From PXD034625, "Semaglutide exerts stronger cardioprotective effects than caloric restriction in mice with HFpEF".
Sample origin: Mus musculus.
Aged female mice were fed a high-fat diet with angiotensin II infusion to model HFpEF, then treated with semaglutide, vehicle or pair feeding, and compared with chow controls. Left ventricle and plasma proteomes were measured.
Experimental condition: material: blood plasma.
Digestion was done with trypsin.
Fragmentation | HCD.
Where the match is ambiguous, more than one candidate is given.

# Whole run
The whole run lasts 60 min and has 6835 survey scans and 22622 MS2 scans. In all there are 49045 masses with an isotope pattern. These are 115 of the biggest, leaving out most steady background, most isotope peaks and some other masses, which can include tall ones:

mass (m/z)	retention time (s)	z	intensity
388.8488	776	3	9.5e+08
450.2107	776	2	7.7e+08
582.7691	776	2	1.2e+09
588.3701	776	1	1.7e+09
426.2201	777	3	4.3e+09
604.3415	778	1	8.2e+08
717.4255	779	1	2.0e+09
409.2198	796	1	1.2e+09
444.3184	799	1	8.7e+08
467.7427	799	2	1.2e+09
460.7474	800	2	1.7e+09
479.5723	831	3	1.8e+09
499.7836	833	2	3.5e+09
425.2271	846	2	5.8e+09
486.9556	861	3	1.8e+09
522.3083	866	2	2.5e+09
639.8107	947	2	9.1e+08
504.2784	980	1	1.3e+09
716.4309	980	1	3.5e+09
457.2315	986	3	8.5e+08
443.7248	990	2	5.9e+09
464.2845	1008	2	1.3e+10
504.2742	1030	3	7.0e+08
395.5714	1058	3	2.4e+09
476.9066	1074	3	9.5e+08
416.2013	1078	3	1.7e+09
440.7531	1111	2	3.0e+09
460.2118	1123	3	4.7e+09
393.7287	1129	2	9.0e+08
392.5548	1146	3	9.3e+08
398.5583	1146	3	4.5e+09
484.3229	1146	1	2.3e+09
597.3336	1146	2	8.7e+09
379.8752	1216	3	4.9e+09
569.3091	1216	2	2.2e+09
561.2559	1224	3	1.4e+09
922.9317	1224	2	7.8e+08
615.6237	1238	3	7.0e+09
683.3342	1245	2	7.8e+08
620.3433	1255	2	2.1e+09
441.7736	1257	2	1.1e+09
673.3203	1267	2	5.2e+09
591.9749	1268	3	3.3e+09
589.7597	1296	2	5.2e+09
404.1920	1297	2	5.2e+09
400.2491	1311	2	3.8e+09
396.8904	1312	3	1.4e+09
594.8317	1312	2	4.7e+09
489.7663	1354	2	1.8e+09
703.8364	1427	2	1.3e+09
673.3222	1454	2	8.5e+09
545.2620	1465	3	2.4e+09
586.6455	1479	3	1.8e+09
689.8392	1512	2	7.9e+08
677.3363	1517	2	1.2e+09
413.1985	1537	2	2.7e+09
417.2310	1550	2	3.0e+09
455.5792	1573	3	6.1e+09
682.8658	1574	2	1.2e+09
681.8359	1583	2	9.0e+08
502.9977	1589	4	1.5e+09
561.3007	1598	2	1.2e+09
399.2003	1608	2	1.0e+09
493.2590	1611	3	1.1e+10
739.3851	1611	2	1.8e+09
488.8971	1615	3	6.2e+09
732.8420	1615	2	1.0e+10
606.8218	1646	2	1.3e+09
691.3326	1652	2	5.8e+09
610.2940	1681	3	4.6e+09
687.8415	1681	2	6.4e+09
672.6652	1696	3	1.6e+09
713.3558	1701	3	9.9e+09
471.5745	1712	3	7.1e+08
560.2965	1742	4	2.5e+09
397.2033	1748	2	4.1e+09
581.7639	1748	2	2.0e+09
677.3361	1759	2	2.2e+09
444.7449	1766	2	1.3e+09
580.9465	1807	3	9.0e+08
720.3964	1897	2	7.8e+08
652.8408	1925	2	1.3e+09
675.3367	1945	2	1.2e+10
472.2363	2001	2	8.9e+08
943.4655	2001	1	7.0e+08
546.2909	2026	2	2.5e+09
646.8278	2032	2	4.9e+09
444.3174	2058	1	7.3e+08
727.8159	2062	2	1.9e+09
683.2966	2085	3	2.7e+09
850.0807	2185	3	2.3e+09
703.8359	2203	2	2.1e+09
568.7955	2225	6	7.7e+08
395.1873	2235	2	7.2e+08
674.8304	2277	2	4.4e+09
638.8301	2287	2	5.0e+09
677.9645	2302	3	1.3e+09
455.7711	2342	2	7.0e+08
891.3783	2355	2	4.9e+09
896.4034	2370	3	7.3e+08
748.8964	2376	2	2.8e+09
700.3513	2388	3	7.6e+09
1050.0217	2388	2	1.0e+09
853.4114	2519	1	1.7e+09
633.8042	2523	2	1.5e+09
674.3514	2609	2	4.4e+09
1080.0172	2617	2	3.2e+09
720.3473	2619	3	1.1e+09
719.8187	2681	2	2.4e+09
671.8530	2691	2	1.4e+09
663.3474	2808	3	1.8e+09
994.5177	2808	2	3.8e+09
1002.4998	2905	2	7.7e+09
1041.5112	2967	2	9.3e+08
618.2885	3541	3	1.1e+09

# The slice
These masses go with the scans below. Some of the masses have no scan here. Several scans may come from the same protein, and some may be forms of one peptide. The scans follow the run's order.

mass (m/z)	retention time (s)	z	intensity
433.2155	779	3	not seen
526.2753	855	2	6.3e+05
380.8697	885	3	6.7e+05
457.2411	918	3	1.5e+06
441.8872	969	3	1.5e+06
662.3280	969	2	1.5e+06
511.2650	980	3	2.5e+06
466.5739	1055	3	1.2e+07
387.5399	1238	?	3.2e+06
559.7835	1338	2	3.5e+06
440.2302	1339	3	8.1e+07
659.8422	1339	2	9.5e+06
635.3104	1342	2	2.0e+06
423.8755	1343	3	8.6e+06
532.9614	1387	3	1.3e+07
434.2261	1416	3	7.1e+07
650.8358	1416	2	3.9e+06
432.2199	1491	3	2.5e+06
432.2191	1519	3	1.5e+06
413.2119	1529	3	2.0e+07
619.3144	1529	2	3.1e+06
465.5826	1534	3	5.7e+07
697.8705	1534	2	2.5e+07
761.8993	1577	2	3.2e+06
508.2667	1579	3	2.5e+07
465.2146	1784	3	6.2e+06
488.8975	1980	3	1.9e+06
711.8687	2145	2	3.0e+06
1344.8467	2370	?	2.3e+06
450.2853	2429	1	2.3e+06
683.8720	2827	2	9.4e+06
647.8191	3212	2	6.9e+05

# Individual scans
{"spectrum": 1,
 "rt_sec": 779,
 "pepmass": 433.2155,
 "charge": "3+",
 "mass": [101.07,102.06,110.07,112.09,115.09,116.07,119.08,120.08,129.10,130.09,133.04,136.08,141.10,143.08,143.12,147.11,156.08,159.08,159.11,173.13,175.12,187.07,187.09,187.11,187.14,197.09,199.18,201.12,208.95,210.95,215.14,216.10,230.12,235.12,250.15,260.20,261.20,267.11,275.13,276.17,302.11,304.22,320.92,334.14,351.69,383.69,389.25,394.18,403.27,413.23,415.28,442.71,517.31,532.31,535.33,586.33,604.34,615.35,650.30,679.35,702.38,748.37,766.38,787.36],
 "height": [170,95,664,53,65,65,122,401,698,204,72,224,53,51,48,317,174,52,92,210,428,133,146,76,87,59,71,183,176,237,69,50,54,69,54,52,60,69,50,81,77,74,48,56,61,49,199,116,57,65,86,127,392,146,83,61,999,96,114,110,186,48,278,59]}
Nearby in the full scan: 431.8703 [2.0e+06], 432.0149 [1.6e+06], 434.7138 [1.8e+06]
Assignments: {"y1": 175.12, "y5": 650.30, "y6": 787.36, "y6++": 394.18, "y7++": 442.71, "b2": 230.12, "imm(Q)": 101.07, "imm(E)": 102.06, "imm(H)": 110.07, "imm(R-NH3)": 112.09}
Rank 1: TQLAPHSEQMR
Probability correct: 98%
Source protein: Apolipoprotein A-I (Apoa1, Q00623)

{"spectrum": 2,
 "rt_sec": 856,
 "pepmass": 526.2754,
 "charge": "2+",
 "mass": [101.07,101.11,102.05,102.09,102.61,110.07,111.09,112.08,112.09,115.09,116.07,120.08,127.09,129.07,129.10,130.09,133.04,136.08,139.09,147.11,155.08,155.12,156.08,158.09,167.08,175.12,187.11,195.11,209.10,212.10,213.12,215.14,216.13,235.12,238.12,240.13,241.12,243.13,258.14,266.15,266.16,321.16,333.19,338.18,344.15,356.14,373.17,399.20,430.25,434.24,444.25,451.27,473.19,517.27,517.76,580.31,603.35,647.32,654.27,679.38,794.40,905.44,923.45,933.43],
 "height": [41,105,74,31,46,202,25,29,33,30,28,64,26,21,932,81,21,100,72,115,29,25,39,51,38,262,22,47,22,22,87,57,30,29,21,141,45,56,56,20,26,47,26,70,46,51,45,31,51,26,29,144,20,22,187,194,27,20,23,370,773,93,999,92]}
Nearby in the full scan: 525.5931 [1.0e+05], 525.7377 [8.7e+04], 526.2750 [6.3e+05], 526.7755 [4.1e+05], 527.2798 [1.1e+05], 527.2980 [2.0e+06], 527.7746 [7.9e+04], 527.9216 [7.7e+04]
Assignments: {"y1": 175.12, "y2": 338.18, "y3": 451.27, "y4": 580.31, "y5": 679.38, "y6": 794.40, "y7": 923.45, "b2": 258.14, "b3": 373.17, "y1-NH3": 158.09, "y2-NH3": 321.16, "y3-NH3": 434.24, "y7-H2O": 905.44, "b2-H2O": 240.13, "b2-NH3": 241.12, "b3-NH3": 356.14, "a1": 101.11, "p-H2O++": 517.27, "p-NH3++": 517.76, "int EL-CO": 215.14, "int EL": 243.13, "int EDV": 344.15, "int EDVE": 473.19, "imm(E)": 102.05, "imm(R-NH3)": 112.09, "imm(Y)": 136.08}
Rank 1: KEDVELYR
Probability correct: 99%
Source protein: Apolipoprotein A-I (Apoa1, Q00623)

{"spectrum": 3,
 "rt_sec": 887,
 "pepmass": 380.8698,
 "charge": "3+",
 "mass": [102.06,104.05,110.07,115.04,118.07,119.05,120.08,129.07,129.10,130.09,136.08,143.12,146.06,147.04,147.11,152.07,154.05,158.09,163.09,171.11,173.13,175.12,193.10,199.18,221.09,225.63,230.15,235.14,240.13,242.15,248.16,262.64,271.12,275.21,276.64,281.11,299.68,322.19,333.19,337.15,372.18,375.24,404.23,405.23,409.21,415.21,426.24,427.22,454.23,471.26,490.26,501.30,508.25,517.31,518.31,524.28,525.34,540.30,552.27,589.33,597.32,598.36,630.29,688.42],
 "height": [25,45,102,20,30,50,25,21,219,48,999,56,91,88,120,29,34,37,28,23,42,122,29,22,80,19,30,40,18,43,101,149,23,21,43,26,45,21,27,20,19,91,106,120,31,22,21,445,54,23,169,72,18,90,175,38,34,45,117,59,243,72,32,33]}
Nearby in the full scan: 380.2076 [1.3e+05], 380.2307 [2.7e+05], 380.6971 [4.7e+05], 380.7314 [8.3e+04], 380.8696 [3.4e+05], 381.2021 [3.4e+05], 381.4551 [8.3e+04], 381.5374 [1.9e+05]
Assignments: {"y1": 175.12, "y3": 375.24, "y4": 490.26, "y5": 589.33, "b3": 415.21, "b4": 552.27, "b4++": 276.64, "y1-NH3": 158.09, "a4": 524.28, "imm(M)": 104.05, "imm(H)": 110.07}
Rank 1: [+26.0157]-MRTHVDSLR
Probability correct: 30%
Source protein: Apolipoprotein A-I (Apoa1, Q00623), if the peptide is right

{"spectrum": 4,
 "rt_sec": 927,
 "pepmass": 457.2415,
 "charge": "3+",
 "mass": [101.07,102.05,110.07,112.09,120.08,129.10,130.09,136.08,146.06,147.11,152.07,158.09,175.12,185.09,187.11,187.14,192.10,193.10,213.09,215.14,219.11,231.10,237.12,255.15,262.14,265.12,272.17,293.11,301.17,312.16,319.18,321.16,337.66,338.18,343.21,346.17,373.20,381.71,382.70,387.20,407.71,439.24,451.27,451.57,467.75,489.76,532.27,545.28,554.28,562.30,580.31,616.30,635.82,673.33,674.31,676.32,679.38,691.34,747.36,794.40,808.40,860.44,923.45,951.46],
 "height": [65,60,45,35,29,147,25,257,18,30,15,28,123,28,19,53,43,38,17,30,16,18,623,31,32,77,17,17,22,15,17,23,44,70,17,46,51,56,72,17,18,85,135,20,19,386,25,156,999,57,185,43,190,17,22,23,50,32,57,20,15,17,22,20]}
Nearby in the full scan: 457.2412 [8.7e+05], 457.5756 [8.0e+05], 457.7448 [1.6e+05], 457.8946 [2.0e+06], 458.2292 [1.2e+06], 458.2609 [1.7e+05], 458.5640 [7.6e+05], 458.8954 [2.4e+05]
Compared with scan 2, the neutral mass is about 318.17 Da heavier. The peaks in common include scan 2's y1, y2, y3, y4, y5, y6 and y7. Shifted by that mass: scan 2's b3 to 691.34 (b5 here).
Assignments: {"y1": 175.12, "y2": 338.18, "y3": 451.27, "y4": 580.31, "y5": 679.38, "y6": 794.40, "y7": 923.45, "b2": 319.18, "b5": 691.34, "b5++": 346.17, "y1-NH3": 158.09, "y2-NH3": 321.16, "y4-H2O": 562.30, "b2-H2O": 301.17, "b5-H2O": 673.33, "b5-NH3": 674.31, "b5-NH3++": 337.66, "b6-NH3++": 387.20, "p-NH3+++": 451.57, "imm(E)": 102.05, "imm(R-NH3)": 112.09, "imm(Y)": 136.08}
Rank 1: KW[+3.9949]KEDVELYR
Probability correct: 90%
Source protein: Apolipoprotein A-I (Apoa1, Q00623)

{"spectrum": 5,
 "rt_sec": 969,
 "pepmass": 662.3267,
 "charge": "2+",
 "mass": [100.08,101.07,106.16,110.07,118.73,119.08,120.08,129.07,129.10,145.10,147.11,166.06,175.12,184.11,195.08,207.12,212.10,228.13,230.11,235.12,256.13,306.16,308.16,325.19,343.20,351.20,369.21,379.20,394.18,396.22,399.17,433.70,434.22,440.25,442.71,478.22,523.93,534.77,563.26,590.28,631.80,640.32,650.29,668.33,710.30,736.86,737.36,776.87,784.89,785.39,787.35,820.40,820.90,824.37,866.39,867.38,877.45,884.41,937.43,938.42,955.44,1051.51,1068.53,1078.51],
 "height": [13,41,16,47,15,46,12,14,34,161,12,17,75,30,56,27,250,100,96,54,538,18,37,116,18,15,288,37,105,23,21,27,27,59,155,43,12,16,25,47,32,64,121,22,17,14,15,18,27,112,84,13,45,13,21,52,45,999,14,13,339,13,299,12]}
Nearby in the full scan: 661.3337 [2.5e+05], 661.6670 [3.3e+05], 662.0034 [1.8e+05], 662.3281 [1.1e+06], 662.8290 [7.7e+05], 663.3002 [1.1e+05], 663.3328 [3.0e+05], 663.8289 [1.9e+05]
Relative to scan 1, this peptide measures about 26.01 Da heavier. Shared peaks include that scan's y1, y5, y6, y6++ and y7++. Shifted by that mass: that scan's b2 to 256.13.
Assignments: {"y1": 175.12, "y2": 306.16, "y3": 434.22, "y4": 563.26, "y5": 650.29, "y6": 787.35, "y6++": 394.18, "y7": 884.41, "y7++": 442.71, "y8": 955.44, "y8++": 478.22, "y9": 1068.53, "y9++": 534.77, "b2": 256.13, "b3": 369.21, "b4": 440.25, "y7-H2O": 866.39, "y7-NH3": 867.38, "y7-H2O++": 433.70, "y8-H2O": 937.43, "y8-NH3": 938.42, "y9-NH3": 1051.51, "y10-NH3++": 590.28, "b3-H2O": 351.20, "a1": 100.08, "a2": 228.13, "int PH-CO": 207.12, "int PH": 235.12, "int PHSEQM": 710.30, "imm(Q)": 101.07, "imm(H)": 110.07}
Rank 1: [+26.0157]-TQLAPHSEQMR
Probability correct: 85%
Source protein: Apolipoprotein A-I (Apoa1, Q00623)

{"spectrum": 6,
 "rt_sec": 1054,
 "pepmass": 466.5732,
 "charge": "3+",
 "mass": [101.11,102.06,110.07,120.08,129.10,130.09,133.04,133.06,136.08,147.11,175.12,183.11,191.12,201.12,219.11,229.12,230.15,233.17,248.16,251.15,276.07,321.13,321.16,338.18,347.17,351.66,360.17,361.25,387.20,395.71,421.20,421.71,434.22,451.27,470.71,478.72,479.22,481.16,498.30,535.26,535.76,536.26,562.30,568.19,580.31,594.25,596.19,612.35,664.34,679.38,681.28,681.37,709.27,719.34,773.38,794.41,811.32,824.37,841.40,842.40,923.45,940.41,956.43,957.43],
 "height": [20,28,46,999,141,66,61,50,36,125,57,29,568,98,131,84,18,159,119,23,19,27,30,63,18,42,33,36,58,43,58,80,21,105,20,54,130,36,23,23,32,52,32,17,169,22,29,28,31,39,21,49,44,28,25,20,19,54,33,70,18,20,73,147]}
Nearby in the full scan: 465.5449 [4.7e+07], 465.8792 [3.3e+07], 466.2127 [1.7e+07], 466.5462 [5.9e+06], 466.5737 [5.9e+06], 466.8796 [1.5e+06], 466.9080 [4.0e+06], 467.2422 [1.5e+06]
Assignments: {"y1": 175.12, "y2": 338.18, "y3": 451.27, "y4": 580.31, "y5": 679.38, "y6": 794.41, "y7": 923.45, "b2": 347.17, "b5": 719.34, "b5++": 360.17, "y2-NH3": 321.16, "y4-H2O": 562.30, "b5-NH3++": 351.66, "a1": 101.11, "imm(E)": 102.06, "imm(Y)": 136.08}
Rank 1: KW[+31.9898]KEDVELYR
Probability correct: 40%
Source protein: Apolipoprotein A-I (Apoa1, Q00623), if the peptide is right

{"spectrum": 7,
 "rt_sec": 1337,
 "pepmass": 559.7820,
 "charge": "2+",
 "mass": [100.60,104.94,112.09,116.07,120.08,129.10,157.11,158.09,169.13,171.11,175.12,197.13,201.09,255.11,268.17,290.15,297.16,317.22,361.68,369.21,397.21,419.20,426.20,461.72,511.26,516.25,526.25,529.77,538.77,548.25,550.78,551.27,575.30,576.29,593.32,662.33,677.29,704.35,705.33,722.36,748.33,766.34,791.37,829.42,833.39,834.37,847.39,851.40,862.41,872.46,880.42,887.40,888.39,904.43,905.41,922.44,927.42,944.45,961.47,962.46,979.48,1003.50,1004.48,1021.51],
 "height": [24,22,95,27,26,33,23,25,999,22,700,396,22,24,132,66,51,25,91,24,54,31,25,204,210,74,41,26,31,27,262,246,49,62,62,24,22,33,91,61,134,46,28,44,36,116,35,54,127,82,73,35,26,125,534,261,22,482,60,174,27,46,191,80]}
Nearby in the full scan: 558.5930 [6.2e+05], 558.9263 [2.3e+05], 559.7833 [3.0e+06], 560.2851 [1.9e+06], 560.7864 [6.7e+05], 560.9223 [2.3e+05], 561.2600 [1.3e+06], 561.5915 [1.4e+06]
Assignments: {"y1": 175.12, "y2": 290.15, "y4": 593.32, "y4++": 297.16, "y5": 722.36, "y5++": 361.68, "y6": 851.40, "y6++": 426.20, "y7": 922.44, "y7++": 461.72, "y8": 1021.51, "y8++": 511.26, "b2": 197.13, "b3": 268.17, "b4": 397.21, "b5": 526.25, "b7": 829.42, "b8": 944.45, "y1-H2O": 157.11, "y1-NH3": 158.09, "y4-H2O": 575.30, "y4-NH3": 576.29, "y5-H2O": 704.35, "y5-NH3": 705.33, "y6-H2O": 833.39, "y6-NH3": 834.37, "y7-H2O": 904.43, "y7-NH3": 905.41, "y8-H2O": 1003.50, "y8-NH3": 1004.48, "b8-NH3": 927.42, "a2": 169.13, "a4": 369.21, "p-H2O++": 550.78, "p-NH3++": 551.27, "int VA": 171.11, "int AE": 201.09, "int FRD": 419.20, "int EFRD": 548.25, "imm(R-NH3)": 112.09, "imm(F)": 120.08}
Rank 1: PVAEEFRDR
Probability correct: 99%
Source protein: Apolipoprotein A-I (Apoa1, Q00623)

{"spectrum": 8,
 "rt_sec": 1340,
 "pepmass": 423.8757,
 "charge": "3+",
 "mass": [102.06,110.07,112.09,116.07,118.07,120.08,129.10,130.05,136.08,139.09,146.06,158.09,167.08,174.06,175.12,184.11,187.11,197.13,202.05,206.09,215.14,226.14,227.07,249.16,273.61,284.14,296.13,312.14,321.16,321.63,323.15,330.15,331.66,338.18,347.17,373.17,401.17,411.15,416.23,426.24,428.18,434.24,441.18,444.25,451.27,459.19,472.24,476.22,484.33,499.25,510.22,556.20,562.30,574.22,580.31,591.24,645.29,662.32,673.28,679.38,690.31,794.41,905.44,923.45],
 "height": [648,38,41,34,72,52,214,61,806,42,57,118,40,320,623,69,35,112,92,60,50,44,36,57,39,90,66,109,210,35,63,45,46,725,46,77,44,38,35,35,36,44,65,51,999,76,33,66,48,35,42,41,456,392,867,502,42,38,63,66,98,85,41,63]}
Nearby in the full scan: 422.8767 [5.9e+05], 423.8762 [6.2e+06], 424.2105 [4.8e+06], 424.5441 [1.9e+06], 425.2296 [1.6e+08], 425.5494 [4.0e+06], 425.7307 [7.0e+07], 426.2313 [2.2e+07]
Relative to scan 2, the neutral mass is about 218.07 Da heavier. Shared peaks include scan 2's y1, y2, y3, y4, y5, y6 and y7. Moved by the same mass: that scan's b2 to 476.22 (b3 here), b3 to 591.24 (b4 here).
Assignments: {"y1": 175.12, "y2": 338.18, "y3": 451.27, "y3++": 226.14, "y4": 580.31, "y5": 679.38, "y6": 794.41, "y7": 923.45, "b2": 347.17, "b3": 476.22, "b4": 591.24, "b4++": 296.13, "b5": 690.31, "y1-NH3": 158.09, "y2-NH3": 321.16, "y3-NH3": 434.24, "y4-H2O": 562.30, "y7-H2O": 905.44, "b2-NH3": 330.15, "b3-NH3": 459.19, "b4-NH3": 574.22, "b5-NH3": 673.28, "a5": 662.32, "int KED": 373.17, "int KEDV": 472.24, "imm(E)": 102.06, "imm(R-NH3)": 112.09, "imm(Y)": 136.08}
Rank 1: W[+31.9898]KEDVELYR
Probability correct: 90%
Source protein: Apolipoprotein A-I (Apoa1, Q00623)

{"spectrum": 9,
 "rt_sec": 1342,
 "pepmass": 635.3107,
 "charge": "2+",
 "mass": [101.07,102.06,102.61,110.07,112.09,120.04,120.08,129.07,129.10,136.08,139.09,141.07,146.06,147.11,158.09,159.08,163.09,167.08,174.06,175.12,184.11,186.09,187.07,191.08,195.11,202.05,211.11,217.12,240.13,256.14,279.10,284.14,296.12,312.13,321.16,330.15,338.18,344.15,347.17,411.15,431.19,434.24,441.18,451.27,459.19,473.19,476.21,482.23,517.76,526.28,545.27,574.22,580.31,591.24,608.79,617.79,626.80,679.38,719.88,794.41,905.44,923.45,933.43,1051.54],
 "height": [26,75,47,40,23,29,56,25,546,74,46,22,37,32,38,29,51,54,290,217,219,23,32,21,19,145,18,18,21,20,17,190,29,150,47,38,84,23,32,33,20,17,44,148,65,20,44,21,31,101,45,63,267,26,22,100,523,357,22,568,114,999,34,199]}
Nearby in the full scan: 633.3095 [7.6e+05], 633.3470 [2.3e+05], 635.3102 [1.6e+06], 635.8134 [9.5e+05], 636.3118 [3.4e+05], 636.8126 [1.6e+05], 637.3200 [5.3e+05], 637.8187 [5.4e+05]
Same neutral mass as scan 8, at another charge and at about the same time. Shared peaks include that scan's b4++, y1, y2, y3, y4, y5, y6 and y7.
Assignments: {"y1": 175.12, "y2": 338.18, "y3": 451.27, "y4": 580.31, "y5": 679.38, "y6": 794.41, "y7": 923.45, "y8": 1051.54, "y8++": 526.28, "b2": 347.17, "b3": 476.21, "b4": 591.24, "b4++": 296.12, "y1-NH3": 158.09, "y2-NH3": 321.16, "y3-NH3": 434.24, "y7-H2O": 905.44, "y8-NH3++": 517.76, "b2-NH3": 330.15, "b3-NH3": 459.19, "b4-NH3": 574.22, "a1": 191.08, "p-NH3++": 626.80, "int EDV": 344.15, "int EDVE": 473.19, "imm(E)": 102.06, "imm(R-NH3)": 112.09, "imm(Y)": 136.08}
Rank 1: W[+31.9898]KEDVELYR
Probability correct: 90%
Source protein: Apolipoprotein A-I (Apoa1, Q00623)

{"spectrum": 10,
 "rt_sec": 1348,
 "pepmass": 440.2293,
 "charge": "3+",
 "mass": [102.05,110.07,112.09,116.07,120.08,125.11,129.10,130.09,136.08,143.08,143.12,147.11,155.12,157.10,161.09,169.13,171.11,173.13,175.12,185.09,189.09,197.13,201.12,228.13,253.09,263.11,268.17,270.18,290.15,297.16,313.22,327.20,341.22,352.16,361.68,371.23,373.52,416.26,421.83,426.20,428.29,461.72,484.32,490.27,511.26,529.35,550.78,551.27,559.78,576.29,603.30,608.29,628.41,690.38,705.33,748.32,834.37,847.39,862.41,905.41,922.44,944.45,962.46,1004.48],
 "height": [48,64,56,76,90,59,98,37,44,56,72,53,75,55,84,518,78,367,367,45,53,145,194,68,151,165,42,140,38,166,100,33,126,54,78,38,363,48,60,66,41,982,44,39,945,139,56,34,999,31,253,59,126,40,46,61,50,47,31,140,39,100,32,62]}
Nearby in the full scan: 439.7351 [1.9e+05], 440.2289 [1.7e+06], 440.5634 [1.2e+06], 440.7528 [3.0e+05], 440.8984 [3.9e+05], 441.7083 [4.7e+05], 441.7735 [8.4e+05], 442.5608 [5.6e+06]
Compared with scan 7, this peptide measures about 200.12 Da heavier. The two peak together, so the shorter may have broken off the longer in the ion source. Shared peaks include scan 7's y1, y2, y4++, y5++, y6++, y7, y7++ and y8++.
Assignments: {"y1": 175.12, "y2": 290.15, "y4++": 297.16, "y5++": 361.68, "y6++": 426.20, "y7": 922.44, "y7++": 461.72, "y8++": 511.26, "y9++": 559.78, "y9+++": 373.52, "y10++": 603.30, "b2": 201.12, "y4-NH3": 576.29, "y5-NH3": 705.33, "y6-NH3": 834.37, "y7-NH3": 905.41, "y8-NH3": 1004.48, "y9-H2O++": 550.78, "y9-NH3++": 551.27, "a2": 173.13, "a3": 270.18, "int VA-CO": 143.12, "int SP-CO": 157.10, "int PV-CO": 169.13, "int VA": 171.11, "int SP": 185.09, "int PV": 197.13, "int PVA": 268.17, "imm(E)": 102.05, "imm(R-NH3)": 112.09, "imm(F)": 120.08}
Rank 1: LSPVAEEFRDR
Probability correct: 99%
Source protein: Apolipoprotein A-I (Apoa1, Q00623)

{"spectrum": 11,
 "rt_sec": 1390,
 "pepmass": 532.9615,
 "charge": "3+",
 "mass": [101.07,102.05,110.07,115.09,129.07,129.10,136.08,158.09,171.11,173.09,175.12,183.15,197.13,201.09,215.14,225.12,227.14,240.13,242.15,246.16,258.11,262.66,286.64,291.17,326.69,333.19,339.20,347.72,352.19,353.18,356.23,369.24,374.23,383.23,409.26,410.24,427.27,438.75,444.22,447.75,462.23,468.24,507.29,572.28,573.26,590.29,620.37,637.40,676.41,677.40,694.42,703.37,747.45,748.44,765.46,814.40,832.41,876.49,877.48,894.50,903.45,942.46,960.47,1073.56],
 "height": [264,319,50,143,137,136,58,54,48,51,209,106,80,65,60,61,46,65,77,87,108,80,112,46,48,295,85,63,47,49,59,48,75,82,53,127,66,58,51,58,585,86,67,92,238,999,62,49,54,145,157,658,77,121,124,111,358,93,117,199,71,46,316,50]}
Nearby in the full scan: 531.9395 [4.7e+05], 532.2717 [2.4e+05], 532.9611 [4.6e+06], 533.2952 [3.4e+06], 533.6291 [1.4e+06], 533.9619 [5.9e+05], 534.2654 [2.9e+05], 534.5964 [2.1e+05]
Assignments: {"y1": 175.12, "y2": 246.16, "y3": 333.19, "y4": 462.23, "y5": 590.29, "y6": 703.37, "y6++": 352.19, "y7": 832.41, "y8": 903.45, "y9": 960.47, "y10": 1073.56, "b3": 356.23, "b4": 427.27, "b5++": 262.66, "b6": 637.40, "b7": 694.42, "b7++": 347.72, "b8": 765.46, "b8++": 383.23, "b9": 894.50, "b9++": 447.75, "y1-NH3": 158.09, "y4-H2O": 444.22, "y5-H2O": 572.28, "y5-NH3": 573.26, "y5-H2O++": 286.64, "y7-H2O": 814.40, "y9-H2O": 942.46, "b2-NH3": 240.13, "b3-NH3": 339.20, "b4-H2O": 409.26, "b4-NH3": 410.24, "b5-NH3": 507.29, "b6-NH3": 620.37, "b7-H2O": 676.41, "b7-NH3": 677.40, "b8-H2O": 747.45, "b8-NH3": 748.44, "b8-H2O++": 374.23, "b9-H2O": 876.49, "b9-NH3": 877.48, "b9-H2O++": 438.75, "a1": 101.07, "int GA": 129.07, "int VA": 171.11, "int AE-CO": 173.09, "int AE": 201.09, "int LQ": 242.15, "int QE": 258.11, "int PLGAE": 468.24, "imm(E)": 102.05}
Rank 1: QKVAPLGAELQESAR
Probability correct: 99%
Source protein: Apolipoprotein A-I (Apoa1, Q00623)

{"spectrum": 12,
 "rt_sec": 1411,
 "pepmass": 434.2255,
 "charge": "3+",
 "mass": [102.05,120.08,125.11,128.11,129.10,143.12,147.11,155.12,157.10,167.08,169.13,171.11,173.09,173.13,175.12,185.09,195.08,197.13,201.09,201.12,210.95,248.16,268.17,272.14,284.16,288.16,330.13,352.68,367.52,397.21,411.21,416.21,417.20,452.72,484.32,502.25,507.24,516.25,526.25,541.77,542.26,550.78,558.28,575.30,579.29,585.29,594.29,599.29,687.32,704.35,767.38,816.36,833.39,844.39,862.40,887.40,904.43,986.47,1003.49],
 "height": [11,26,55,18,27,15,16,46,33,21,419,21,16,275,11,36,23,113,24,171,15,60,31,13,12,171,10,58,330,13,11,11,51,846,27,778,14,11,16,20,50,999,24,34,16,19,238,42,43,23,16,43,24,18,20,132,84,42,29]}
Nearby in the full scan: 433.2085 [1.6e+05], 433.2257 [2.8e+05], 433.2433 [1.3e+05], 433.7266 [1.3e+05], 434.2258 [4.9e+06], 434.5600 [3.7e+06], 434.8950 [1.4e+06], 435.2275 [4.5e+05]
Relative to scan 10, the neutral mass is about 18.01 Da lighter. Recurring here: scan 10's b2 and y1. Moved by the same mass, divided by the ion's charge: scan 10's y2 to 272.14, y4++ to 288.16, y5++ to 352.68, y6++ to 417.20, y7 to 904.43.
Assignments: {"y1": 175.12, "y2": 272.14, "y4": 575.30, "y4++": 288.16, "y5": 704.35, "y5++": 352.68, "y6": 833.39, "y6++": 417.20, "y7": 904.43, "y7++": 452.72, "y8": 1003.49, "y8++": 502.25, "y9++": 550.78, "y9+++": 367.52, "y10++": 594.29, "b2": 201.12, "y3-NH3": 411.21, "y4-NH3": 558.28, "y5-NH3": 687.32, "y6-NH3": 816.36, "y7-NH3": 887.40, "y8-NH3": 986.47, "y9-H2O++": 541.77, "y9-NH3++": 542.26, "y10-H2O++": 585.29, "a2": 173.13, "int VA-CO": 143.12, "int SP-CO": 157.10, "int SP-H2O": 167.08, "int PV-CO": 169.13, "int VA": 171.11, "int AE-CO": 173.09, "int SP": 185.09, "int PV": 197.13, "int AE": 201.09, "int PVA": 268.17, "int SPV": 284.16, "int AEE": 330.13, "int PVAE": 397.21, "int PVAEE": 526.25, "imm(E)": 102.05, "imm(F)": 120.08}
Rank 1: LSPVAEEFRD[-18.0106]R
Probability correct: 90%
Source protein: Apolipoprotein A-I (Apoa1, Q00623)

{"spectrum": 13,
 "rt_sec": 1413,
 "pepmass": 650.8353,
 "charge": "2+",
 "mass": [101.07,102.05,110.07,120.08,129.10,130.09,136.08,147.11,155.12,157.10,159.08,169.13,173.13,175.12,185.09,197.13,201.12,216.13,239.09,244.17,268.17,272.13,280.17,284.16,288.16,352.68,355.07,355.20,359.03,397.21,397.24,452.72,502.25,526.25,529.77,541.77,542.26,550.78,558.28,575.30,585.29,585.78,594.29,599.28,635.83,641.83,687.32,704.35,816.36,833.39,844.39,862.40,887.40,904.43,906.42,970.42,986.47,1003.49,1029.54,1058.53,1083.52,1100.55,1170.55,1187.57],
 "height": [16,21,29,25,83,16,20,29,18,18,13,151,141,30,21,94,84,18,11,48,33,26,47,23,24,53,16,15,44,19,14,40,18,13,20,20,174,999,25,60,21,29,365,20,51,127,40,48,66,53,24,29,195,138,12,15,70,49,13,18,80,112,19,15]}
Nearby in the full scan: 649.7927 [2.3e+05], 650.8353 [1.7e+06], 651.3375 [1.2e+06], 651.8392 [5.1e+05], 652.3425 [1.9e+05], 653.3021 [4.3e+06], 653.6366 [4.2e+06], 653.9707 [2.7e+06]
Same neutral mass as scan 12, in a different charge state and at about the same time. The peaks in common include scan 12's y5++, y6, y7, y7++, y8, y8++, y9++ and y10++.
Assignments: {"y1": 175.12, "y2": 272.13, "y4": 575.30, "y5": 704.35, "y5++": 352.68, "y6": 833.39, "y7": 904.43, "y7++": 452.72, "y8": 1003.49, "y8++": 502.25, "y9": 1100.55, "y9++": 550.78, "y10": 1187.57, "y10++": 594.29, "b2": 201.12, "b4": 397.24, "b9": 1029.54, "y4-NH3": 558.28, "y5-NH3": 687.32, "y6-NH3": 816.36, "y7-NH3": 887.40, "y8-NH3": 986.47, "y9-NH3": 1083.52, "y9-H2O++": 541.77, "y9-NH3++": 542.26, "y10-NH3": 1170.55, "y10-H2O++": 585.29, "y10-NH3++": 585.78, "b3-H2O": 280.17, "a2": 173.13, "p-H2O++": 641.83, "int SP-CO": 157.10, "int PV-CO": 169.13, "int SP": 185.09, "int PV": 197.13, "int PVA": 268.17, "int SPV": 284.16, "int SPVA": 355.20, "int PVAE": 397.21, "int PVAEE": 526.25, "imm(E)": 102.05, "imm(F)": 120.08}
Rank 1: LSPVAEEFRD[-18.0106]R
Probability correct: 90%
Source protein: Apolipoprotein A-I (Apoa1, Q00623)

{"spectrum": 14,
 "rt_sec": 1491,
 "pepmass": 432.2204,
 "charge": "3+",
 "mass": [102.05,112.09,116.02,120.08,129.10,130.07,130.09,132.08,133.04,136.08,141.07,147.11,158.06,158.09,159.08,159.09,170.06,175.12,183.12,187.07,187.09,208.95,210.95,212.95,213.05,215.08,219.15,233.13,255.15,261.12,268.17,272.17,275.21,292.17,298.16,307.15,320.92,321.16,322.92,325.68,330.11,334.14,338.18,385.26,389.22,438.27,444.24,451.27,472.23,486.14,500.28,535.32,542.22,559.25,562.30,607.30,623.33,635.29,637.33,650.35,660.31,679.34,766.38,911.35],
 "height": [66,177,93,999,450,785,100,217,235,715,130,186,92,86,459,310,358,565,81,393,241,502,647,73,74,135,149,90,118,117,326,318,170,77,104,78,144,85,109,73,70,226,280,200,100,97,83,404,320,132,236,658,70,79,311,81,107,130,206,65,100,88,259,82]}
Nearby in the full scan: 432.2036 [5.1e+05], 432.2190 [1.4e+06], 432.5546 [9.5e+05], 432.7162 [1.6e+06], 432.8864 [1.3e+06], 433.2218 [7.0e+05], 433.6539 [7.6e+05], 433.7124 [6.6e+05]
Compared with scan 9, the neutral mass is about 25.03 Da heavier. Recurring here: that scan's y1, y2 and y3.
Assignments: {"y1": 175.12, "y2": 338.18, "y3": 451.27, "y4": 637.33, "b2++": 158.09, "b4": 559.25, "y2-NH3": 321.16, "b2-NH3": 298.16, "b4-NH3": 542.22, "imm(E)": 102.05, "imm(R-NH3)": 112.09, "imm(Y)": 136.08, "imm(W)": 159.09}
Rank 1: WKEDVE[+57.0215]LYR
Probability correct: 90%
Source protein: Apolipoprotein A-I (Apoa1, Q00623)

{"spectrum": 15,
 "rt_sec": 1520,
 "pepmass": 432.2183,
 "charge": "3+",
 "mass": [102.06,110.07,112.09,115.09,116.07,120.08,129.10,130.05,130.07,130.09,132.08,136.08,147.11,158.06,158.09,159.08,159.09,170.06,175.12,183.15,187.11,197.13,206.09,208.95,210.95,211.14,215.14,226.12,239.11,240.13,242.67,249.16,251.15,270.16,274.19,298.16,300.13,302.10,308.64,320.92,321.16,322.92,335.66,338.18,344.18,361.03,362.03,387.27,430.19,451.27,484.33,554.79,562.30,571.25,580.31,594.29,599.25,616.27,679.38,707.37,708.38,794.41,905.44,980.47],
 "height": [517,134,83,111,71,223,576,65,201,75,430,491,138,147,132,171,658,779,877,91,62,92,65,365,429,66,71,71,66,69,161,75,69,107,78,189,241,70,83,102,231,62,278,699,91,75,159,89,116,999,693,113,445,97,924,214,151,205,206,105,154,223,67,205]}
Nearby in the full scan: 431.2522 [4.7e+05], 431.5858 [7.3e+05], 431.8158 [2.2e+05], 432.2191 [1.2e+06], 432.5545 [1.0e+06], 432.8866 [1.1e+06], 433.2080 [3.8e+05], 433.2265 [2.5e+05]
The same precursor as scan 14 and at about the same time. A modification may sit on another residue here, which would move the fragments between the two sites. Recurring here: scan 14's b2++, y1, y2 and y3.
Assignments: {"y1": 175.12, "y2": 338.18, "y3": 451.27, "y4": 580.31, "y5": 679.38, "y6": 794.41, "y7": 980.47, "y8++": 554.79, "b2++": 158.09, "b4": 616.27, "b4++": 308.64, "y2-NH3": 321.16, "y4-H2O": 562.30, "b2-NH3": 298.16, "b4-NH3": 599.25, "b4-NH3++": 300.13, "int E[+57.0215]D": 302.10, "int KE[+57.0215]D": 430.19, "imm(E)": 102.06, "imm(R-NH3)": 112.09, "imm(Y)": 136.08, "imm(W)": 159.09}
Rank 1: WKE[+57.0215]DVELYR
Probability correct: 70%
Runners-up: WK[+57.0215]EDVELYR (prob. 15%)
These differ only in where the modification sits.
Source protein: Apolipoprotein A-I (Apoa1, Q00623)

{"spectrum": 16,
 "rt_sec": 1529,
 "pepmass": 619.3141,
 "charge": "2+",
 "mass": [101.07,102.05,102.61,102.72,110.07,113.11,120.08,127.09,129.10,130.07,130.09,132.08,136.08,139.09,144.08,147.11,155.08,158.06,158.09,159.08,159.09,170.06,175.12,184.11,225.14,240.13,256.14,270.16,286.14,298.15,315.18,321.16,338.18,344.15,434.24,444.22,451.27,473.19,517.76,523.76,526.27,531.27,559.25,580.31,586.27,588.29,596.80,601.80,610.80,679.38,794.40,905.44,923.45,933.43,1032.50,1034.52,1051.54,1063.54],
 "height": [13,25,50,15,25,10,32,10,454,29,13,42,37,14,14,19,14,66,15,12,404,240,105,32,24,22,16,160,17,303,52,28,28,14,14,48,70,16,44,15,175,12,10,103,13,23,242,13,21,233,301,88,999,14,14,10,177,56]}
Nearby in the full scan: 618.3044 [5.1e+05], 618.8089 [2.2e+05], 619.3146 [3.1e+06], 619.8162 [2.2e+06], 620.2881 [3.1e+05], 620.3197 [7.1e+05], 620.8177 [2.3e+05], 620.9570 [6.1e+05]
Relative to scan 14, the neutral mass is about 57.03 Da lighter. The peaks in common include scan 14's b4, y1, y2 and y3. Moved by the same mass: that scan's y4 to 580.31.
Assignments: {"y1": 175.12, "y2": 338.18, "y3": 451.27, "y4": 580.31, "y5": 679.38, "y6": 794.40, "y7": 923.45, "y8": 1051.54, "y8++": 526.27, "b2": 315.18, "b3": 444.22, "b4": 559.25, "y1-NH3": 158.09, "y2-NH3": 321.16, "y3-NH3": 434.24, "y7-H2O": 905.44, "y8-NH3": 1034.52, "y8-NH3++": 517.76, "b2-NH3": 298.15, "p-NH3++": 610.80, "int EDV": 344.15, "int EDVE": 473.19, "imm(E)": 102.05, "imm(Y)": 136.08, "imm(W)": 159.09}
Rank 1: WKEDVELYR
Probability correct: 99%
Source protein: Apolipoprotein A-I (Apoa1, Q00623)

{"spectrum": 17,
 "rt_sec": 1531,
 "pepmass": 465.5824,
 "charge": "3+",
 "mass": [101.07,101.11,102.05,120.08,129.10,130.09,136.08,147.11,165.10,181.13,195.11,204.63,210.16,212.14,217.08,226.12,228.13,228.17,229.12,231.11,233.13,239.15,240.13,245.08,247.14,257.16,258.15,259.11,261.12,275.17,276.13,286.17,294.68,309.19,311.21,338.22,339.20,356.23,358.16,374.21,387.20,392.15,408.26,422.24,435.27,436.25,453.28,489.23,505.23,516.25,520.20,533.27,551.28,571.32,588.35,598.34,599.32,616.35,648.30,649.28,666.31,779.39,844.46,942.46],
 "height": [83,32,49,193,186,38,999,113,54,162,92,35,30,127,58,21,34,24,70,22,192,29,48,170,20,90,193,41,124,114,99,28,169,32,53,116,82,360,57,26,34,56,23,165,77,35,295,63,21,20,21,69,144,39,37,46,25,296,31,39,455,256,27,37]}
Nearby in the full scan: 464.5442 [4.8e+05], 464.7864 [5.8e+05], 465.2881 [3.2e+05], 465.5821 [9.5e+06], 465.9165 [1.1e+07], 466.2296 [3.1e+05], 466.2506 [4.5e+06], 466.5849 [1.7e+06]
Assignments: {"y1": 147.11, "y2": 275.17, "y3": 422.24, "y4": 551.28, "y5": 666.31, "y6": 779.39, "y7": 942.46, "b2": 228.17, "b3": 356.23, "b4": 453.28, "b5": 616.35, "b7": 844.46, "y1-H2O": 129.10, "y1-NH3": 130.09, "y2-H2O": 257.16, "y2-NH3": 258.15, "y4-H2O": 533.27, "y5-H2O": 648.30, "y5-NH3": 649.28, "b2-H2O": 210.16, "b3-H2O": 338.22, "b3-NH3": 339.20, "b4-H2O": 435.27, "b4-NH3": 436.25, "b5-H2O": 598.34, "b5-NH3": 599.32, "a1": 101.11, "a5": 588.35, "int DE-CO": 217.08, "int QP": 226.12, "int VQ": 228.13, "int LD": 229.12, "int PY-CO": 233.13, "int DE": 245.08, "int PY": 261.12, "int FQ": 276.13, "int LDE": 358.16, "int PYL": 374.21, "int DEF": 392.15, "int PYLD": 489.23, "int LDEF": 505.23, "int DEFQ": 520.20, "imm(Q)": 101.07, "imm(E)": 102.05, "imm(F)": 120.08, "imm(Y)": 136.08}
Rank 1: KVQPYLDEFQK
Probability correct: 99%
Source protein: Apolipoprotein A-I (Apoa1, Q00623)

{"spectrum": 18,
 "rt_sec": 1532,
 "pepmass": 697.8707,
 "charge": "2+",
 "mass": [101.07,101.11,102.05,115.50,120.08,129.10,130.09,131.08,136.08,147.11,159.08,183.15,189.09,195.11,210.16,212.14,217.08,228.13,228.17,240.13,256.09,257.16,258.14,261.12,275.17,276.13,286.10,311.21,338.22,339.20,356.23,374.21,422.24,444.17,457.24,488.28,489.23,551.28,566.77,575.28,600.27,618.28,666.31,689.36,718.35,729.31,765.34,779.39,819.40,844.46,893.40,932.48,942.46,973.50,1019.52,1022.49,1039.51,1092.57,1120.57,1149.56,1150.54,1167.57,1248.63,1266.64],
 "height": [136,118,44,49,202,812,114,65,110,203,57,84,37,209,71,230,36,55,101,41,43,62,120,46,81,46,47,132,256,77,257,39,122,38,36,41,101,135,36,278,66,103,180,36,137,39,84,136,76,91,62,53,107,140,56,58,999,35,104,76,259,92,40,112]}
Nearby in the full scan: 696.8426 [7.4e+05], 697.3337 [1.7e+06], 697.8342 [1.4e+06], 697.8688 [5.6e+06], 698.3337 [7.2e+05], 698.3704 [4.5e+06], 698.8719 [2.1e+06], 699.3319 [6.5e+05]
The same neutral mass as scan 17, at another charge and at about the same time. Shared peaks include that scan's b7, y1, y2, y3, y4, y5, y6 and y7.
Assignments: {"y1": 147.11, "y2": 275.17, "y3": 422.24, "y4": 551.28, "y5": 666.31, "y6": 779.39, "y7": 942.46, "y8": 1039.51, "y9": 1167.57, "y10": 1266.64, "b2": 228.17, "b3": 356.23, "b7": 844.46, "b8": 973.50, "b9": 1120.57, "b10": 1248.63, "y1-H2O": 129.10, "y1-NH3": 130.09, "y2-H2O": 257.16, "y2-NH3": 258.14, "y8-NH3": 1022.49, "y9-H2O": 1149.56, "y9-NH3": 1150.54, "y9-H2O++": 575.28, "b2-H2O": 210.16, "b3-H2O": 338.22, "b3-NH3": 339.20, "a1": 101.11, "a9": 1092.57, "p-NH3++": 689.36, "int VQ": 228.13, "int PY": 261.12, "int FQ": 276.13, "int PYL": 374.21, "int PYLD": 489.23, "int PYLDE": 618.28, "int PYLDEF": 765.34, "imm(Q)": 101.07, "imm(E)": 102.05, "imm(F)": 120.08, "imm(Y)": 136.08}
Rank 1: KVQPYLDEFQK
Probability correct: 99%
Source protein: Apolipoprotein A-I (Apoa1, Q00623)

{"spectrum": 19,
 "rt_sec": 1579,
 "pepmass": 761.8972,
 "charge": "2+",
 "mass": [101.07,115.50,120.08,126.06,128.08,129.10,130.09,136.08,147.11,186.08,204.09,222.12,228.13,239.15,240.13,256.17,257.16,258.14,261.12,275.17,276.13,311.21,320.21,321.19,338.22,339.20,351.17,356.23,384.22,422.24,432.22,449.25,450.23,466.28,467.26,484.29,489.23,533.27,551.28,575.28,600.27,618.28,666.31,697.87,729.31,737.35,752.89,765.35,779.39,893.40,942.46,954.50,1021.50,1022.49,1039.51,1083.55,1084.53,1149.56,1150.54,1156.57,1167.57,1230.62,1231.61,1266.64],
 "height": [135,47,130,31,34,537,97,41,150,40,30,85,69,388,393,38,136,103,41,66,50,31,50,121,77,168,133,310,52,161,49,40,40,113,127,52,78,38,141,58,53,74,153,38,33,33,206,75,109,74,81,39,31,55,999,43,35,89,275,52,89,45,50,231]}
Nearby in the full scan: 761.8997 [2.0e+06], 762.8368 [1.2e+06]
Compared with scan 18, this peptide measures about 128.05 Da heavier. The peaks in common include that scan's y3, y4, y5, y6, y7, y8, y9 and y10. Moved by the same mass: scan 18's b2 to 356.23 (b3 here), b3 to 484.29 (b4 here).
Assignments: {"y1": 147.11, "y2": 275.17, "y3": 422.24, "y4": 551.28, "y5": 666.31, "y6": 779.39, "y7": 942.46, "y8": 1039.51, "y9": 1167.57, "y10": 1266.64, "y11++": 697.87, "b2": 257.16, "b3": 356.23, "b4": 484.29, "y1-H2O": 129.10, "y1-NH3": 130.09, "y2-NH3": 258.14, "y4-H2O": 533.27, "y8-H2O": 1021.50, "y8-NH3": 1022.49, "y9-H2O": 1149.56, "y9-NH3": 1150.54, "y9-H2O++": 575.28, "b2-H2O": 239.15, "b2-NH3": 240.13, "b3-H2O": 338.22, "b3-NH3": 339.20, "b4-H2O": 466.28, "b4-NH3": 467.26, "b8-H2O": 954.50, "b9-H2O": 1083.55, "b9-NH3": 1084.53, "b10-H2O": 1230.62, "b10-NH3": 1231.61, "a1": 101.07, "p-H2O++": 752.89, "int VQ": 228.13, "int PY": 261.12, "int FQ": 276.13, "int PYLD": 489.23, "int PYLDE": 618.28, "int PYLDEF": 765.35, "imm(F)": 120.08, "imm(Y)": 136.08}
Rank 1: QKVQPYLDEFQK
Probability correct: 99%
Source protein: Apolipoprotein A-I (Apoa1, Q00623)

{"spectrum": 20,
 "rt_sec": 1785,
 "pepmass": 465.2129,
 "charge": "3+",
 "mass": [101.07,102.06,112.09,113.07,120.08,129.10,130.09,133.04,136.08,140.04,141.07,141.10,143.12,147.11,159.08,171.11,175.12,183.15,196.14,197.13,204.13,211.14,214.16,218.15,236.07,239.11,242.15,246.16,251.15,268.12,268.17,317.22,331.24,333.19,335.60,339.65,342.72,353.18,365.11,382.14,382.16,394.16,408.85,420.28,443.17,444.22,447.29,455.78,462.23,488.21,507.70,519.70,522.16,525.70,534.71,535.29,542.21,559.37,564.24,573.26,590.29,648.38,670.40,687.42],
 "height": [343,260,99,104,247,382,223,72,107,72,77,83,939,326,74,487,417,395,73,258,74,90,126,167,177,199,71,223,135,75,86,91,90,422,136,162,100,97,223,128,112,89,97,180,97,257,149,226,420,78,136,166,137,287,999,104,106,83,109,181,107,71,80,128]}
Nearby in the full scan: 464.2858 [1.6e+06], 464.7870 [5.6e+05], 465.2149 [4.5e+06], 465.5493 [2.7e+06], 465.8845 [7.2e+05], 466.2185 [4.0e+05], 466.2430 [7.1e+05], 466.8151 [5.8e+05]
Compared with scan 11, this peptide measures about 203.25 Da lighter. Recurring here: that scan's y1, y2, y3, y4 and y5.
Assignments: {"y1": 175.12, "y2": 246.16, "y3": 333.19, "y4": 462.23, "y5": 590.29, "y7++": 443.17, "b2": 171.11, "b3": 268.17, "y4-H2O": 444.22, "y5-NH3": 573.26, "a2": 143.12, "int LGA": 242.15, "imm(Q)": 101.07, "imm(E)": 102.06, "imm(R-NH3)": 112.09}
Rank 1: VAPLGAELQESAR, carrying an iron(III) ion in place of three protons (+52.911 Da) at an undetermined site
Probability correct: 90%
Source protein: Apolipoprotein A-I (Apoa1, Q00623)

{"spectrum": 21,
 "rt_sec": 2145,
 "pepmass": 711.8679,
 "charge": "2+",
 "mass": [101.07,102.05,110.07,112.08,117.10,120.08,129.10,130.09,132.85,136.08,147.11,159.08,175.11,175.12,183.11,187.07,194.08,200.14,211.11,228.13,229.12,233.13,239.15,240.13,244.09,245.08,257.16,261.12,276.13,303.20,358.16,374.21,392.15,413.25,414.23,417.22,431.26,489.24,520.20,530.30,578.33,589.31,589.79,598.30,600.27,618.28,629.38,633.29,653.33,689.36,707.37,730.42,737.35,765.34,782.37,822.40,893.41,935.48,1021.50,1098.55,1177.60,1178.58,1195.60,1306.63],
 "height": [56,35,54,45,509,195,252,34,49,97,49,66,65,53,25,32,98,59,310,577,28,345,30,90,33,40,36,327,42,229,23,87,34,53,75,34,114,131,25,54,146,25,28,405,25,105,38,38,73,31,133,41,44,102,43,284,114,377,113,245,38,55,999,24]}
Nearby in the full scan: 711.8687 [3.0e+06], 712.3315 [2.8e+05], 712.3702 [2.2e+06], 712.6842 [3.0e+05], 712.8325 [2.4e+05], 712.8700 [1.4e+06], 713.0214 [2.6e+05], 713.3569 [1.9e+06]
Assignments: {"y1": 147.11, "y2": 303.20, "y3": 431.26, "y4": 578.33, "y5": 707.37, "y6": 822.40, "y7": 935.48, "y8": 1098.55, "y9": 1195.60, "y9++": 598.30, "b2": 228.13, "y1-H2O": 129.10, "y1-NH3": 130.09, "y3-H2O": 413.25, "y3-NH3": 414.23, "y5-H2O": 689.36, "y9-H2O": 1177.60, "y9-NH3": 1178.58, "y9-NH3++": 589.79, "y10-NH3": 1306.63, "y10-H2O++": 653.33, "b2-NH3": 211.11, "a2": 200.14, "int LD": 229.12, "int PY-CO": 233.13, "int DE": 245.08, "int PY": 261.12, "int FQ": 276.13, "int LDE": 358.16, "int PYL": 374.21, "int DEF": 392.15, "int PYLD": 489.24, "int DEFQ": 520.20, "int PYLDE": 618.28, "int PYLDEF": 765.34, "imm(Q)": 101.07, "imm(E)": 102.05, "imm(F)": 120.08, "imm(Y)": 136.08}
Rank 1: VQPYLDEFQK[+27.9949]K
Probability correct: 90%
Source protein: Apolipoprotein A-I (Apoa1, Q00623)

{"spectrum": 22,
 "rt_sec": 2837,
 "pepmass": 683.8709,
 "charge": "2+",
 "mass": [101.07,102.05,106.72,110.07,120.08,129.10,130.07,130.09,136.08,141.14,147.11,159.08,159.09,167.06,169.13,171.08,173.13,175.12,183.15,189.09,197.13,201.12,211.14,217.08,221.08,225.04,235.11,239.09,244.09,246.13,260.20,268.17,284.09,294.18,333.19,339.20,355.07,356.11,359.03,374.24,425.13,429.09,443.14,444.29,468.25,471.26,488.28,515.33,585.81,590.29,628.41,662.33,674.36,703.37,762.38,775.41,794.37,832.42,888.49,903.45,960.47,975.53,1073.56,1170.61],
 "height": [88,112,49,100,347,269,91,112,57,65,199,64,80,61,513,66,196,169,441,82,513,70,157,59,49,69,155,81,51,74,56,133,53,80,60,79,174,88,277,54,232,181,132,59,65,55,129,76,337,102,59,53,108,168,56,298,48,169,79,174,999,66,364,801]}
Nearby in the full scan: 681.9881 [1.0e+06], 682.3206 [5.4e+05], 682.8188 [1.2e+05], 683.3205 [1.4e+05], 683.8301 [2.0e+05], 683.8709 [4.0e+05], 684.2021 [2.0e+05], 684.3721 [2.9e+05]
Relative to scan 20, this peptide measures about 26.89 Da lighter. Shared peaks include that scan's y1, y3 and y5.
Assignments: {"y1": 175.12, "y3": 333.19, "y5": 590.29, "y6": 703.37, "y7": 832.42, "y8": 903.45, "y9": 960.47, "y10": 1073.56, "y11": 1170.61, "y11++": 585.81, "b2": 197.13, "b3": 294.18, "a2": 169.13, "int SA": 159.08, "int PL-CO": 183.15, "int ES-CO": 189.09, "int PL": 211.14, "int ES": 217.08, "int PLG": 268.17, "int APLG": 339.20, "int PLGAE": 468.25, "imm(Q)": 101.07, "imm(E)": 102.05}
Rank 1: [+26.0157]-VAPLGAELQESAR
Probability correct: 85%
Source protein: Apolipoprotein A-I (Apoa1, Q00623)

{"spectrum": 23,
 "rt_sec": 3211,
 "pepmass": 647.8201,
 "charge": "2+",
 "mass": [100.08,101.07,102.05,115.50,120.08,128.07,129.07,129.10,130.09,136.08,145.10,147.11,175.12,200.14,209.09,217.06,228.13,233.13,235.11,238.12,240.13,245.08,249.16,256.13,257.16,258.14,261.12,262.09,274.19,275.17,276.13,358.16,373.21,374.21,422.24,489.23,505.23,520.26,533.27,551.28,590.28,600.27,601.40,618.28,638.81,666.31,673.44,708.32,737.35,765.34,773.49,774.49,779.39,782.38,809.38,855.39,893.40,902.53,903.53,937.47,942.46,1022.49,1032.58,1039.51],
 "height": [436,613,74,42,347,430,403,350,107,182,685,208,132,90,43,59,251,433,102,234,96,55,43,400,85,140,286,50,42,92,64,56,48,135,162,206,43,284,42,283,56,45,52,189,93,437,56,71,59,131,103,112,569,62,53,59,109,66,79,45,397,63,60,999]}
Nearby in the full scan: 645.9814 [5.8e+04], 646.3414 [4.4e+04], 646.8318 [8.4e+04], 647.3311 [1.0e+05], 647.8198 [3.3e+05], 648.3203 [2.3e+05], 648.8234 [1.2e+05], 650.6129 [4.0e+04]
Compared with scan 17, this peptide measures about 100.10 Da lighter. The peaks in common include scan 17's y1, y2, y3, y4, y5, y6 and y7. Moved by the same mass: that scan's b2 to 128.07 (b1 here), b3 to 256.13 (b2 here).
Assignments: {"y1": 147.11, "y2": 275.17, "y3": 422.24, "y4": 551.28, "y5": 666.31, "y6": 779.39, "y7": 942.46, "y8": 1039.51, "y8++": 520.26, "b1": 128.07, "b2": 256.13, "y1-H2O": 129.10, "y1-NH3": 130.09, "y2-H2O": 257.16, "y2-NH3": 258.14, "y4-H2O": 533.27, "y8-NH3": 1022.49, "b2-H2O": 238.12, "b7-H2O": 855.39, "a1": 100.08, "a2": 228.13, "p-H2O++": 638.81, "int PY-CO": 233.13, "int DE": 245.08, "int PY": 261.12, "int FQ": 276.13, "int LDE": 358.16, "int PYL": 374.21, "int PYLD": 489.23, "int LDEF": 505.23, "int PYLDE": 618.28, "int PYLDEF": 765.34, "imm(Q)": 101.07, "imm(E)": 102.05, "imm(F)": 120.08, "imm(Y)": 136.08}
Rank 1: [+27.9949]-VQPYLDEFQK
Probability correct: 85%
Source protein: Apolipoprotein A-I (Apoa1, Q00623)

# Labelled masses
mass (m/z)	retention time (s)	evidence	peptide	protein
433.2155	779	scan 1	TQLAPHSEQMR	Apoa1
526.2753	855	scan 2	KEDVELYR	Apoa1
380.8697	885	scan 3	[+26.0157]-MRTHVDSLR (only a guess)	Apoa1, if the peptide is right
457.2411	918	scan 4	KW[+3.9949]KEDVELYR	Apoa1
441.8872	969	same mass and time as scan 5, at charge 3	[+26.0157]-TQLAPHSEQMR	Apoa1
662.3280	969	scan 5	[+26.0157]-TQLAPHSEQMR	Apoa1
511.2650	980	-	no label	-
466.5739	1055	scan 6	KW[+31.9898]KEDVELYR (only a guess)	Apoa1, if the peptide is right
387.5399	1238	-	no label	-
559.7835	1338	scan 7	PVAEEFRDR	Apoa1
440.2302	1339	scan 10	LSPVAEEFRDR	Apoa1
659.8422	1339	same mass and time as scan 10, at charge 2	LSPVAEEFRDR	Apoa1
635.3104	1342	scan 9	W[+31.9898]KEDVELYR	Apoa1
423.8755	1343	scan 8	W[+31.9898]KEDVELYR	Apoa1
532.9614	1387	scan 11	QKVAPLGAELQESAR	Apoa1
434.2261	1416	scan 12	LSPVAEEFRD[-18.0106]R	Apoa1
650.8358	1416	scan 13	LSPVAEEFRD[-18.0106]R	Apoa1
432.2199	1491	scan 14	WKEDVE[+57.0215]LYR	Apoa1
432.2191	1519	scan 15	WKE[+57.0215]DVELYR (site uncertain)	Apoa1
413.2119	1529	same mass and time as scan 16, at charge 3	WKEDVELYR	Apoa1
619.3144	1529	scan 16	WKEDVELYR	Apoa1
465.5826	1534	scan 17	KVQPYLDEFQK	Apoa1
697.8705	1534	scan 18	KVQPYLDEFQK	Apoa1
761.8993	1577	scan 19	QKVQPYLDEFQK	Apoa1
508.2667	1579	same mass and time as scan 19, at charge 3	QKVQPYLDEFQK	Apoa1
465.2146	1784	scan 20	VAPLGAELQESAR, carrying an iron(III) ion in place of three protons (+52.911 Da) at an undetermined site	Apoa1
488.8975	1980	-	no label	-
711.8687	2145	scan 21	VQPYLDEFQK[+27.9949]K	Apoa1
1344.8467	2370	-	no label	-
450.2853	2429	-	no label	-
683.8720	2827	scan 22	[+26.0157]-VAPLGAELQESAR	Apoa1
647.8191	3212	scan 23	[+27.9949]-VQPYLDEFQK	Apoa1

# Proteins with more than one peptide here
- Scans 1, 2, 4, 5, 7, 8, 9, 10, 11, 12, 13, 14, 15, 16, 17, 18, 19, 20, 21, 22 and 23: 12 peptides of Apolipoprotein A-I (Apoa1, Q00623). These scans cover residues 118-154, 164-174 and 184-194 of its 264 residues. Scans 3 and 6 may belong here too.